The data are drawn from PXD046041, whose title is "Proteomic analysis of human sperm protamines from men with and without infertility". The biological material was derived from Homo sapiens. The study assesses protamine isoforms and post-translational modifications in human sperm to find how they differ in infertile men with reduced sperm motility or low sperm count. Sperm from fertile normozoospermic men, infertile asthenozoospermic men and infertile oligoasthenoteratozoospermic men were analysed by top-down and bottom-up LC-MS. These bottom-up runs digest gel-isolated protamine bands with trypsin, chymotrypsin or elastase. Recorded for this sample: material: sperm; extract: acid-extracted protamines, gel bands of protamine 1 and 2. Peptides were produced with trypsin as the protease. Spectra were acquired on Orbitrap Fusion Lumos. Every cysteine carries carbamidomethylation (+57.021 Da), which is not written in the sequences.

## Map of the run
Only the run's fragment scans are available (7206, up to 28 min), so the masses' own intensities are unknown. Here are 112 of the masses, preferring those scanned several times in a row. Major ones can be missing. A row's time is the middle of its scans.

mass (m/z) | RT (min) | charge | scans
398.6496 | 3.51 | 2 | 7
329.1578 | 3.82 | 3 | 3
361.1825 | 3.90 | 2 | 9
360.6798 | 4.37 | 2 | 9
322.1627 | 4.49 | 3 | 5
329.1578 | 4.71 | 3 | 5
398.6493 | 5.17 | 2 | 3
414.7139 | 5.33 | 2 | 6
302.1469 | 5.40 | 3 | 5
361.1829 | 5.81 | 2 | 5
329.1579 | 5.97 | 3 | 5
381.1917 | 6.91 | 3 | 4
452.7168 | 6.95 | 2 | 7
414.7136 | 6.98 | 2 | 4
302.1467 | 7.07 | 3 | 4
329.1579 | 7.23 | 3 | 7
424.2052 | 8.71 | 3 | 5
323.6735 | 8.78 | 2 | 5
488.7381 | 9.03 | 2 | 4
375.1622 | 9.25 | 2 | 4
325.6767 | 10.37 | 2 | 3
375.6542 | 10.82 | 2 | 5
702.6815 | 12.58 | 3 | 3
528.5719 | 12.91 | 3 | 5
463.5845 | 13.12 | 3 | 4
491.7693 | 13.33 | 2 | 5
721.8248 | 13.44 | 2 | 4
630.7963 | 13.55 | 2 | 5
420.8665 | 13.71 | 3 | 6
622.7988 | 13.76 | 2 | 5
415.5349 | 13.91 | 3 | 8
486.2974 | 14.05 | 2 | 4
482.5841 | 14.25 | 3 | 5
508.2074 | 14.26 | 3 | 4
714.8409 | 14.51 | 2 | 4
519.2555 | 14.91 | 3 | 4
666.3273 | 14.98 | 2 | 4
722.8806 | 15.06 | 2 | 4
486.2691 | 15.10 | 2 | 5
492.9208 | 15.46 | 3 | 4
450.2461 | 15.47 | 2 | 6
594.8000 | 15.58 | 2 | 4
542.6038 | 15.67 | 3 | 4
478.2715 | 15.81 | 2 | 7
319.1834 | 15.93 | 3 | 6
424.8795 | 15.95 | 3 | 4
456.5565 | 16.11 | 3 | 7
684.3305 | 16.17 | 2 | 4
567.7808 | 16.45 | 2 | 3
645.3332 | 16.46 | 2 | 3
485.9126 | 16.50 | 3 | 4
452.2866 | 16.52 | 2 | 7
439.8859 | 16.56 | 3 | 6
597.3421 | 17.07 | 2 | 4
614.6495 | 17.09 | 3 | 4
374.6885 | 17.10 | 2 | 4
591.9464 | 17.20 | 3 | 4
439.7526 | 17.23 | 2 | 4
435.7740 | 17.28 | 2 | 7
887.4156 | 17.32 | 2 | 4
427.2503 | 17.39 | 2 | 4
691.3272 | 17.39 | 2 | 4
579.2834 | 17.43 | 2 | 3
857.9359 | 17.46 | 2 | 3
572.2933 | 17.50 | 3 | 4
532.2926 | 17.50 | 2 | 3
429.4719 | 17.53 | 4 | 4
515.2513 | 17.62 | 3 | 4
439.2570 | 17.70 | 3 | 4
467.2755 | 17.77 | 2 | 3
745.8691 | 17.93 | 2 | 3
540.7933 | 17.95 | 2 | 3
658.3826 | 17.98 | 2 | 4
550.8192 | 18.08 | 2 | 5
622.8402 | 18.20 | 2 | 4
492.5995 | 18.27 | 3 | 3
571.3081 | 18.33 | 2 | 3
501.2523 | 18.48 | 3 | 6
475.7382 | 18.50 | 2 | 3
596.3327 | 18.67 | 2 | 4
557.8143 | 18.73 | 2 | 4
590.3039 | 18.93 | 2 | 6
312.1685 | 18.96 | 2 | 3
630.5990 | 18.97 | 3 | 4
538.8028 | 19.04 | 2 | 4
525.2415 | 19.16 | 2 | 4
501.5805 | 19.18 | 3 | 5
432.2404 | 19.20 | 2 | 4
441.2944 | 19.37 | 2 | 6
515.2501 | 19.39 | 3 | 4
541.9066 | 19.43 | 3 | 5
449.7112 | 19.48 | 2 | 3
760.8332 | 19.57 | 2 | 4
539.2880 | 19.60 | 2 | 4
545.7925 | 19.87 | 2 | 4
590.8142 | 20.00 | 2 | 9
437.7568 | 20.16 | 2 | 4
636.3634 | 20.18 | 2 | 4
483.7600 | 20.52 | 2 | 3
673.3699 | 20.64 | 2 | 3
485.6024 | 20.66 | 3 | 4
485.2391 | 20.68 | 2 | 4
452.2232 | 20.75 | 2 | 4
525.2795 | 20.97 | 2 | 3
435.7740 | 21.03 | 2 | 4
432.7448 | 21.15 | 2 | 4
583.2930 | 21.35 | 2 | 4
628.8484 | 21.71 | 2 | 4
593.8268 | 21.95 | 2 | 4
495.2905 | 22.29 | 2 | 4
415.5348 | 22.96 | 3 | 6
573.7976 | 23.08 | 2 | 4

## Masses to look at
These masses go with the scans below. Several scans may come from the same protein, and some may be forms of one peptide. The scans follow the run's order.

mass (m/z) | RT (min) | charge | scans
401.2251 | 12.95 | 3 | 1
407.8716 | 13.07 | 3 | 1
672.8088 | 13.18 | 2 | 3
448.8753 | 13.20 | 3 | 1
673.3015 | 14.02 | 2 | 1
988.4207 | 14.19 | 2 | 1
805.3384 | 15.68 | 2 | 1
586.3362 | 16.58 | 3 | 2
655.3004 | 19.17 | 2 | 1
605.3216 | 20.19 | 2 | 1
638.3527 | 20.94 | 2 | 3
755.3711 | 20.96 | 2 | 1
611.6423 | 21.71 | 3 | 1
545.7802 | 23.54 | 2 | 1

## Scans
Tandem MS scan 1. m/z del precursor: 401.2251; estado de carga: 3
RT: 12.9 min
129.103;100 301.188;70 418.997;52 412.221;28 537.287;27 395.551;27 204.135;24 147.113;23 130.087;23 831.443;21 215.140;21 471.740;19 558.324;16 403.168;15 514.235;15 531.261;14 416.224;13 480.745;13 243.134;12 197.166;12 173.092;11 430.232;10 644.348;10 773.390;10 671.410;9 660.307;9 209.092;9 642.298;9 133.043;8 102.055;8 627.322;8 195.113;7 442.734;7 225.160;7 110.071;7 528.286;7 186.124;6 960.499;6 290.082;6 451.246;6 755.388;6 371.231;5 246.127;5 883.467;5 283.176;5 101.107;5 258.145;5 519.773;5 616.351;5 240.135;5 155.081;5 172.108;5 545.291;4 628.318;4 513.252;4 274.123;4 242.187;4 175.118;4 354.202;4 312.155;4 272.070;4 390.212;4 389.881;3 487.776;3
First choice: KLECLKEPGK
Confidence: 99%
Protein: Isoform 3 of Calcium-binding tyrosine phosphorylation-regulated protein (CABYR, O75952-3) (or a close relative)
Fragment annotation: {"a1": 101.107, "immonium E": 102.055, "y1-H2O": 129.103, "y1-NH3": 130.087, "immonium C(cam)": 133.043, "y1": 147.113, "int PG": 155.081, "y2-H2O": 186.124, "y2": 204.135, "int LE-CO": 215.140, "b2-NH3": 225.160, "int KE-H2O": 240.135, "b2": 242.187, "int LE": 243.134, "int CL-CO": 246.127, "int KE": 258.145, "int EC-H2O": 272.070, "int CL": 274.123, "y3-H2O": 283.176, "int EC": 290.082, "y3": 301.188, "b3-NH3": 354.202, "b3": 371.231, "precursor-NH3^3": 395.551, "int LEC": 403.168, "y4-H2O": 412.221, "y7^2": 416.224, "y4": 430.232, "b7-NH3^2": 442.734, "b7^2": 451.246, "y8-H2O^2": 471.740, "y8^2": 480.745, "b4-H2O": 513.252, "b4-NH3": 514.235, "b9-NH3^2": 519.773, "b9^2": 528.286, "b4": 531.261, "y9^2": 537.287, "y5": 558.324, "a5": 616.351, "b5-NH3": 627.322, "b5": 644.348, "y6": 671.410, "y7": 831.443, "b7-H2O": 883.467}

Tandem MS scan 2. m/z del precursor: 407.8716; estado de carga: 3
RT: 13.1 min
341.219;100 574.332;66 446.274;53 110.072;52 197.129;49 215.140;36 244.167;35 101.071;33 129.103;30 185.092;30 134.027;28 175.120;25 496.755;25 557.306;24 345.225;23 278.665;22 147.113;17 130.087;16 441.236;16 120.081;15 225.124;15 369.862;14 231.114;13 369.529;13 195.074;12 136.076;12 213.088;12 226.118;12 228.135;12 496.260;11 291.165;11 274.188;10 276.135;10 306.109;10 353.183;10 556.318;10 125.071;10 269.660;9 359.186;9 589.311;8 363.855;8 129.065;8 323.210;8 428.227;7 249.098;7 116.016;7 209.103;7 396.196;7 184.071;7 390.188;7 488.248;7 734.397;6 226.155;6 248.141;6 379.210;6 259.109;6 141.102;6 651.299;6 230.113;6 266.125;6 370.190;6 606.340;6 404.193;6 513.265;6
First choice: DPQFQQHPPK
Confidence: 99%
Protein: Isoform 3 of Calcium-binding tyrosine phosphorylation-regulated protein (CABYR, O75952-3)
Fragment annotation: {"immonium Q": 101.071, "immonium H": 110.072, "immonium F": 120.081, "y1-H2O": 129.103, "y1-NH3": 130.087, "y1": 147.113, "a2": 185.092, "b2": 213.088, "y2-H2O": 226.155, "y2": 244.167, "y3-H2O": 323.210, "y3": 341.219, "y6-NH3^2": 359.186, "y9^3": 369.529, "y9^3+i": 369.862, "int QFQ": 404.193, "y7^2": 441.236, "y8-NH3^2": 496.755, "y5-NH3": 589.311, "y5": 606.340, "y6": 734.397}

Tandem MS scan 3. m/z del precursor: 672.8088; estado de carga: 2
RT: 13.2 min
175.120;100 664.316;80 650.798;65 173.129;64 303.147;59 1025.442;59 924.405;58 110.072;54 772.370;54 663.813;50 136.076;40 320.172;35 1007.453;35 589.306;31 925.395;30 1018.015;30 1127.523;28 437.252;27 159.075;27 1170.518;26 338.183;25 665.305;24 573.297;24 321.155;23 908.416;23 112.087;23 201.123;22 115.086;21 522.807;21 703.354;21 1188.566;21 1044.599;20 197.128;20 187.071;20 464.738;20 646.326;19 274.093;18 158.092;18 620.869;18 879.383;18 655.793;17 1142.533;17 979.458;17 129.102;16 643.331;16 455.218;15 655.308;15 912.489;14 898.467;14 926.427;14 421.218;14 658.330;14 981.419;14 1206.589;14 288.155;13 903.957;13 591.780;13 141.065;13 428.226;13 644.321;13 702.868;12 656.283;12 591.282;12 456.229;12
First choice: YRTPNCSQYR
Confidence: 99%
Protein: Serine protease inhibitor Kazal-type 2 (SPINK2, P20155)
Fragment annotation: {"immonium R-NH3": 112.087, "immonium Y": 136.076, "y1-NH3": 158.092, "y1": 175.120, "b2-NH3": 303.147, "b2": 320.172, "y2-NH3": 321.155, "y2": 338.183, "b3": 421.218, "y9^2": 591.282, "y9^2+i": 591.780, "precursor-H2O^2": 663.813, "precursor-H2O^2+i": 664.316, "b7": 879.383, "y7": 924.405, "b8": 1007.453, "y8": 1025.442, "b9": 1170.518}

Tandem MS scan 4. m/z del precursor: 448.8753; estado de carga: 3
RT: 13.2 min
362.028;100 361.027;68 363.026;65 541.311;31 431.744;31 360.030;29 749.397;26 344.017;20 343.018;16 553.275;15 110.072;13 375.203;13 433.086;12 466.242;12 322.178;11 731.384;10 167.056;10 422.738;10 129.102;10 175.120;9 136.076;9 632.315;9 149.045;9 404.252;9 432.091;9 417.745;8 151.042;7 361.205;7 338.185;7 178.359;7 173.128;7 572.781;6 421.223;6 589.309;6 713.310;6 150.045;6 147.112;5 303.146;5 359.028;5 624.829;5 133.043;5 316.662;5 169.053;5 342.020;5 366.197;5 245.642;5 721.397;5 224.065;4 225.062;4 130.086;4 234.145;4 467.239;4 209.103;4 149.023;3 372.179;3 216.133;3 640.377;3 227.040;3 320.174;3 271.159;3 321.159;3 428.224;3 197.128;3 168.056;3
The same neutral mass as scan 3, in a different charge state and at about the same time. Shared peaks include scan 3's b2, b3, y1 and y2.
First choice: YRTPNCSQYR
Confidence: 90%
Protein: Serine protease inhibitor Kazal-type 2 (SPINK2, P20155)
Fragment annotation: {"immonium C(cam)": 133.043, "immonium Y": 136.076, "y1": 175.120, "b2-NH3": 303.146, "b5^2": 316.662, "b2": 320.174, "y2-NH3": 321.159, "y2": 338.185, "b3": 421.223, "y3": 466.242, "y4": 553.275, "b5": 632.315, "y5": 713.310}

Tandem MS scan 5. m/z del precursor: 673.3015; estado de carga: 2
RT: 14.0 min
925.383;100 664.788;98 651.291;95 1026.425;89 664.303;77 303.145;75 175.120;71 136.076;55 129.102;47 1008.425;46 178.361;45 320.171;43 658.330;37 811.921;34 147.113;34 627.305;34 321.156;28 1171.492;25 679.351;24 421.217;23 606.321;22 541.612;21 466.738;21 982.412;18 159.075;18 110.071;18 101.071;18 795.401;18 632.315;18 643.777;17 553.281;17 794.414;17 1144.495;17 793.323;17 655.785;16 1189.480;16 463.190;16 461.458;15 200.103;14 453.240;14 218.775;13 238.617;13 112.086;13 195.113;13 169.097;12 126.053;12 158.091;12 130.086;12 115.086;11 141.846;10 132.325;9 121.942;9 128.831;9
Compared with scan 4, the neutral mass is about 0.98 Da heavier. The peaks in common include that scan's b2, b3, b5 and y1.
First choice: YRTPNCSQ(+0.98)YR
Confidence: 90%
Could also be: YRTPN(+0.98)CSQYR 5%
Same sequence; the site is what is uncertain.
Protein: Serine protease inhibitor Kazal-type 2 (SPINK2, P20155)
Fragment annotation under the best match: {"immonium R-NH3": 112.086, "immonium Y": 136.076, "y1-NH3": 158.091, "y1": 175.120, "b2-NH3": 303.145, "b2": 320.171, "y2-NH3": 321.156, "b3": 421.217, "y7^2": 463.190, "b5": 632.315, "precursor-H2O^2": 664.303, "precursor-NH3^2": 664.788, "y7": 925.383, "b8": 1008.425, "y8": 1026.425, "b9": 1171.492}

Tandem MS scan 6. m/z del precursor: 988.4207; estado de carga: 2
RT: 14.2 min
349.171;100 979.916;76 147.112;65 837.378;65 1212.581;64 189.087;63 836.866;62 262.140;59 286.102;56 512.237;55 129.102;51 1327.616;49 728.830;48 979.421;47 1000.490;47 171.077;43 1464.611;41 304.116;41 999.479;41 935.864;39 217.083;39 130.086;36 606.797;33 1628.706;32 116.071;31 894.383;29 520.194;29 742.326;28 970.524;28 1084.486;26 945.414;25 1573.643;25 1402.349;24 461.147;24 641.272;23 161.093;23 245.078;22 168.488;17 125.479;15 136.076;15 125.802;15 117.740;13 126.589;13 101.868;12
First choice: STDTDEDNVTRTEYSDK
Confidence: 99%
Protein: Isoform 3 of Calcium-binding tyrosine phosphorylation-regulated protein (CABYR, O75952-3) (or a close relative)
Fragment annotation: {"y1-H2O": 129.102, "y1-NH3": 130.086, "immonium Y": 136.076, "y1": 147.112, "a2": 161.093, "b2-H2O": 171.077, "b2": 189.087, "int TD": 217.083, "int DE": 245.078, "y2": 262.140, "b3-H2O": 286.102, "b3": 304.116, "y3": 349.171, "y4": 512.237, "b5": 520.194, "y10^2": 606.797, "y5": 641.272, "y12^2": 728.830, "y6": 742.326, "y14^2": 836.866, "y15^2": 894.383, "precursor-H2O^2": 979.421, "precursor-NH3^2": 979.916, "y8": 999.479, "y8+i": 1000.490, "y10": 1212.581, "y11": 1327.616, "b13": 1464.611}

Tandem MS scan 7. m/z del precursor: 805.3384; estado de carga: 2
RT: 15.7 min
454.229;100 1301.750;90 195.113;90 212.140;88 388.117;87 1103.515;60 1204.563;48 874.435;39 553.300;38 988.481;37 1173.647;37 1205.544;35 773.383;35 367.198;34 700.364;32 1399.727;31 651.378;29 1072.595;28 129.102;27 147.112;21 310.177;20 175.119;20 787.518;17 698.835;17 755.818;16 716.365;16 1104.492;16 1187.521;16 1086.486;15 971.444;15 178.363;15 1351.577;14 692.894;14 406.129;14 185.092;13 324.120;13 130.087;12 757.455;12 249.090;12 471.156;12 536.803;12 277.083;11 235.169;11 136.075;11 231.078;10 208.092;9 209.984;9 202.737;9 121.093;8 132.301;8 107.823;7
First choice: EEM(+15.99)TDNTGYVSGYK
Confidence: 99%
Protein: Tubulin polymerization-promoting protein family member 2 (TPPP2, P59282)
Fragment annotation: {"y1-H2O": 129.102, "y1-NH3": 130.087, "immonium Y": 136.075, "y1": 147.112, "int M(+15.99)T": 249.090, "y2": 310.177, "y3": 367.198, "b3-H2O": 388.117, "b3": 406.129, "y4": 454.229, "y5": 553.300, "y6": 716.365, "y7": 773.383, "y8": 874.435, "y9-NH3": 971.444, "y9": 988.481, "y10-NH3": 1086.486, "y10": 1103.515, "y11-NH3": 1187.521, "y11": 1204.563, "y12": 1351.577}

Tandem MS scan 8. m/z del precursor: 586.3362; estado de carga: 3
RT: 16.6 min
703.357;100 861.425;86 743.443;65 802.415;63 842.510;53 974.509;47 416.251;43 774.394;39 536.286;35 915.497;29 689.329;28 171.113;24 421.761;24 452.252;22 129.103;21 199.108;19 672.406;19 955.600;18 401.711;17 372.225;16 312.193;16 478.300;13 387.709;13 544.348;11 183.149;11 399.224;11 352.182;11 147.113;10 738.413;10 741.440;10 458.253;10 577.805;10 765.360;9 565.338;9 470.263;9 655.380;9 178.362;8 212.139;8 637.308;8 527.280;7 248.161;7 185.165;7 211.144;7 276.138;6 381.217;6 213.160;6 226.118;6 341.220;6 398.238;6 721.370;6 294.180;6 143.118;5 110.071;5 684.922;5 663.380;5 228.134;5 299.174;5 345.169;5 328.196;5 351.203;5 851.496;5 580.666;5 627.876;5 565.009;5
First choice: M(+15.99)KNLEGIIVAQKPATK
Confidence: 99%
Protein: Transmembrane and coiled-coil domain-containing protein 2 (TMCO2, Q7Z6W1)
Fragment annotation: {"y1-H2O": 129.103, "int GI-CO": 143.118, "y1": 147.113, "int GI": 171.113, "int IV-CO": 185.165, "b2-CH4SO": 212.139, "int IV": 213.160, "int NL": 228.134, "y2": 248.161, "b2": 276.138, "int VAQ": 299.174, "y6-NH3^2": 328.196, "b6^2": 345.169, "y7^2": 372.225, "y4-H2O": 398.238, "y4-NH3": 399.224, "b7^2": 401.711, "y4": 416.251, "y8^2": 421.761, "b8^2": 458.253, "y9^2": 478.300, "y5": 544.348, "precursor-CH4SO^3": 565.009, "precursor-NH3^3": 580.666, "y12^2": 627.876, "y6-NH3": 655.380, "y6": 672.406, "b6": 689.329, "b7-CH4SO": 738.413, "y14^2": 741.440, "y7": 743.443, "b7": 802.415, "y8": 842.510, "b8-CH4SO": 851.496, "b8": 915.497, "y9": 955.600}

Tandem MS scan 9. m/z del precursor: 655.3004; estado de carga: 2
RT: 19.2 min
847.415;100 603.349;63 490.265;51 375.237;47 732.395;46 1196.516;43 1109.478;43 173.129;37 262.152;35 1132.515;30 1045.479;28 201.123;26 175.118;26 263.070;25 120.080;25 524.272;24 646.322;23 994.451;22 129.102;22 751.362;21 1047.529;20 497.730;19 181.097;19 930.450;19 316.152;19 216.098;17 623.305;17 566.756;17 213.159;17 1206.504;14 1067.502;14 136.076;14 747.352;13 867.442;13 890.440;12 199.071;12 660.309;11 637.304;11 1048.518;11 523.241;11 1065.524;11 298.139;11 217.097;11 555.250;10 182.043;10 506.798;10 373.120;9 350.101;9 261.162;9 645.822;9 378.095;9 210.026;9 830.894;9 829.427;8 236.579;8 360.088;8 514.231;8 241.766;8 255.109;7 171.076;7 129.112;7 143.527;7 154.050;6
First choice: LSDM(+15.99)DELDLSR
Confidence: 99%
Protein: Leucine-rich repeat-containing protein 18 (LRRC18, Q8N456)
Fragment annotation: {"a2": 173.129, "y1": 175.118, "b2": 201.123, "y2": 262.152, "int DM(+15.99)": 263.070, "b3-H2O": 298.139, "b3": 316.152, "int SDM(+15.99)": 350.101, "y3": 375.237, "int DM(+15.99)D": 378.095, "y4": 490.265, "y8^2": 497.730, "y9^2": 555.250, "y5": 603.349, "precursor-CH4SO^2": 623.305, "y6": 732.395, "y7": 847.415, "y8-CH4SO": 930.450, "y8": 994.451, "y9-CH4SO": 1045.479, "y9": 1109.478, "y10-CH4SO": 1132.515, "y10": 1196.516}

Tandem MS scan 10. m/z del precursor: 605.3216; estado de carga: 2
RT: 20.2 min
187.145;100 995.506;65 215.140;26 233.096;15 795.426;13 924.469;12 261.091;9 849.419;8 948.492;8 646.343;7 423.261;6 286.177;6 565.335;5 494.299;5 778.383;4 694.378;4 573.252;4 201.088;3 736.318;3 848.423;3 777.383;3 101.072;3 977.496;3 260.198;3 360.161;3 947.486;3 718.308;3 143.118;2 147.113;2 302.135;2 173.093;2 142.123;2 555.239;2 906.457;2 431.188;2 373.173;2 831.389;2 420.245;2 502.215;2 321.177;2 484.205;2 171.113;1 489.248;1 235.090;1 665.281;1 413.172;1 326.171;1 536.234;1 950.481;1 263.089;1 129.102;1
First choice: TIAETEAAYLK
Confidence: 99%
Protein: Microtubule nucleation factor SSNA1 (SSNA1, O43805)
Fragment annotation: {"y1-H2O": 129.102, "y1": 147.113, "int AE-CO": 173.093, "a2": 187.145, "int AE": 201.088, "b2": 215.140, "y2": 260.198, "b3": 286.177, "int AET": 302.135, "int TEAA": 373.173, "y3": 423.261, "y9-H2O^2": 489.248, "y4": 494.299, "y5": 565.335, "y6": 694.378, "y7": 795.426, "y8-H2O": 906.457, "y8": 924.469, "y9-H2O": 977.496, "y9": 995.506}

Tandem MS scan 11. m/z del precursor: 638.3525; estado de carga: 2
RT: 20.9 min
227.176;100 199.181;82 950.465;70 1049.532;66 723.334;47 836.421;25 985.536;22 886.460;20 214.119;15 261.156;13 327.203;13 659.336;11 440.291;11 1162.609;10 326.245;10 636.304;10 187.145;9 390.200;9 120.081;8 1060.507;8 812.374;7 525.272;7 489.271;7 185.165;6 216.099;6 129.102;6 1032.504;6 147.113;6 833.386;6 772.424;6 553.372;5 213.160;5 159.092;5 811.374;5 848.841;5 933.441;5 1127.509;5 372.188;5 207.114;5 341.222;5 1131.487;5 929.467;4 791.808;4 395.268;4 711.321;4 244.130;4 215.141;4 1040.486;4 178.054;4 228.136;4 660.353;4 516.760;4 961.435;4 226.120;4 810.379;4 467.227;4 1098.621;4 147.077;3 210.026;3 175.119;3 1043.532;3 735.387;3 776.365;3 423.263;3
First choice: ILVNLSM(+15.99)VENK
Confidence: 99%
Protein: Kita-kyushu lung cancer antigen 1 (CT83, Q5H943)
Fragment annotation: {"y1-H2O": 129.102, "y1": 147.113, "int LV-CO": 185.165, "a2": 199.181, "int LV": 213.160, "int VN": 214.119, "b2": 227.176, "int NL": 228.136, "y2-NH3": 244.130, "y2": 261.156, "b3": 326.245, "int LVN": 327.203, "y3-H2O": 372.188, "y3": 390.200, "b4-NH3": 423.263, "b4": 440.291, "y8-NH3^2": 467.227, "y4": 489.271, "y9-NH3^2": 516.760, "y9^2": 525.272, "b5": 553.372, "y5": 636.304, "y6-CH4SO": 659.336, "y6": 723.334, "y7-CH4SO": 772.424, "y7": 836.421, "y8-CH4SO": 886.460, "y8-NH3": 933.441, "y8": 950.465, "y9-CH4SO": 985.536, "y9-NH3": 1032.504, "y9": 1049.532, "y10-CH4SO": 1098.621, "y10": 1162.609}

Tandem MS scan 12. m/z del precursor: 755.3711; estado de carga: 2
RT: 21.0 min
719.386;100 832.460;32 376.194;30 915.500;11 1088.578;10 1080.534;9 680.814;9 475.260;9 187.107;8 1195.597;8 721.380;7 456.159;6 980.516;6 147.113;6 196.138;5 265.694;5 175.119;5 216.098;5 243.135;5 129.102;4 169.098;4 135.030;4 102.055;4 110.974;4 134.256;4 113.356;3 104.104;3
First choice: VSENTM(+15.99)LPFVSNR
Confidence: 99%
Protein: Tektin-3 (TEKT3, Q9BXF9)
Fragment annotation: {"immonium E": 102.055, "b2-H2O": 169.098, "y1": 175.119, "b2": 187.107, "int NT": 216.098, "y3": 376.194, "y4": 475.260, "y6": 719.386, "y7": 832.460, "y8-CH4SO": 915.500, "y9": 1080.534}

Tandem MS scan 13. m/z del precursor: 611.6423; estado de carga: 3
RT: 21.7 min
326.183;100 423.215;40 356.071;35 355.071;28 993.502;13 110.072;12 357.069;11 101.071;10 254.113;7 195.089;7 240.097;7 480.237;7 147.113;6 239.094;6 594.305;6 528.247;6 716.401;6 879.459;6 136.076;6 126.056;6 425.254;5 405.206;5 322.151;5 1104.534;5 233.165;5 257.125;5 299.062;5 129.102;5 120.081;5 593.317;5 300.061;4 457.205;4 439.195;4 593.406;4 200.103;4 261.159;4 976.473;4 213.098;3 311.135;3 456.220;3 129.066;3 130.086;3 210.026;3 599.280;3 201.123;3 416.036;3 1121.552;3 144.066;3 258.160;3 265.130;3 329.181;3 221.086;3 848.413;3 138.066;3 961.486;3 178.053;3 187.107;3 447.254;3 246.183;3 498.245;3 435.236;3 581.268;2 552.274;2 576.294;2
First choice: (+42.01)-TQQGAALQNYNNELVK
Confidence: 99%
Protein: Microtubule nucleation factor SSNA1 (SSNA1, O43805)
Fragment annotation: {"immonium Q": 101.071, "y1-H2O": 129.102, "y1-NH3": 130.086, "immonium Y": 136.076, "b1": 144.066, "y1": 147.113, "y2": 246.183, "b2-H2O": 254.113, "b4-H2O": 439.195, "b4": 457.205, "b5": 528.247, "y9-H2O^2": 552.274, "b6-H2O": 581.268, "b6": 599.280, "y6": 716.401, "y7": 879.459, "y8-NH3": 976.473, "y8": 993.502, "y9-NH3": 1104.534, "y9": 1121.552}

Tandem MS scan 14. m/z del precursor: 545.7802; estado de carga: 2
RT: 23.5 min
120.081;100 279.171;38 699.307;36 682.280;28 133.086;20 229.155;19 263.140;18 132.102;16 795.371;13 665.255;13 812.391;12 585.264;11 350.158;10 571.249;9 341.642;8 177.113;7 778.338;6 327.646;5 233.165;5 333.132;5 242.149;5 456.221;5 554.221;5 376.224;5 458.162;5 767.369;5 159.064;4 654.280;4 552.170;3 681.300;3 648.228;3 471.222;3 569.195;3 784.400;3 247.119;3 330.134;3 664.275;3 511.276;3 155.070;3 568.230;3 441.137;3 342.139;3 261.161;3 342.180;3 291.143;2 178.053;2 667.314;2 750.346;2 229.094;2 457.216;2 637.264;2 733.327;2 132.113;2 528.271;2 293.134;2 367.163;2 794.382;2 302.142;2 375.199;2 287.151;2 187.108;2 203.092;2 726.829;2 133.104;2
First choice: IQDNNNLFL
Confidence: 99%
Protein: Transmembrane and coiled-coil domain-containing protein 2 (TMCO2, Q7Z6W1)
Fragment annotation: {"immonium F": 120.081, "y1": 132.102, "y1+i": 133.104, "int NN": 229.094, "b2": 242.149, "y2-H2O": 261.161, "y2": 279.171, "int NNL": 342.180, "int NNNL": 456.221, "int DNNN": 458.162, "b4": 471.222, "b5": 585.264, "b6-H2O": 681.300, "b6-NH3": 682.280, "b6": 699.307, "a7": 784.400, "b7-H2O": 794.382, "b7-NH3": 795.371, "b7": 812.391}

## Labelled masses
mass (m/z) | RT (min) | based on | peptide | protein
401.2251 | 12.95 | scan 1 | KLECLKEPGK | CABYR (or a close relative)
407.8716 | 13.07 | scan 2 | DPQFQQHPPK | CABYR
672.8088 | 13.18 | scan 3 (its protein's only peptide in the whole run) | YRTPNCSQYR | SPINK2 (rests on one peptide)
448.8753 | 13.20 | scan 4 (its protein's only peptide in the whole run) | YRTPNCSQYR | SPINK2 (rests on one peptide)
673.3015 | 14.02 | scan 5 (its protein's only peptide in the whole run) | YRTPNCSQ(+0.98)YR (site uncertain) | SPINK2 (rests on one peptide)
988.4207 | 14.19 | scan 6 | STDTDEDNVTRTEYSDK | CABYR (or a close relative)
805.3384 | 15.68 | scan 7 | EEM(+15.99)TDNTGYVSGYK | TPPP2
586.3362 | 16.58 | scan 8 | M(+15.99)KNLEGIIVAQKPATK | TMCO2
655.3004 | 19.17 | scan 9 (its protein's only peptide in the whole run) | LSDM(+15.99)DELDLSR | LRRC18 (rests on one peptide)
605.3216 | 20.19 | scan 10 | TIAETEAAYLK | SSNA1
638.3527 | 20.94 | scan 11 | ILVNLSM(+15.99)VENK | CT83
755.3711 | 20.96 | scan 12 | VSENTM(+15.99)LPFVSNR | TEKT3
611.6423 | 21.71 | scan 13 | (+42.01)-TQQGAALQNYNNELVK | SSNA1
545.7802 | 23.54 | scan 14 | IQDNNNLFL | TMCO2

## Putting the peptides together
- Scans 1, 2 and 6: 3 peptides of Isoform 3 of Calcium-binding tyrosine phosphorylation-regulated protein (CABYR, O75952-3). These scans cover residues 79-88, 102-118 and 232-241 of its 379 residues. 2 of the peptides could also come from a close relative.
- Scans 8 and 14: 2 peptides of Transmembrane and coiled-coil domain-containing protein 2 (TMCO2, Q7Z6W1). These scans cover residues 113-121 and 140-155 of its 182 residues.
- Scans 10 and 13: 2 peptides of Microtubule nucleation factor SSNA1 (SSNA1, O43805). These scans cover residues 2-17 and 74-84 of its 119 residues.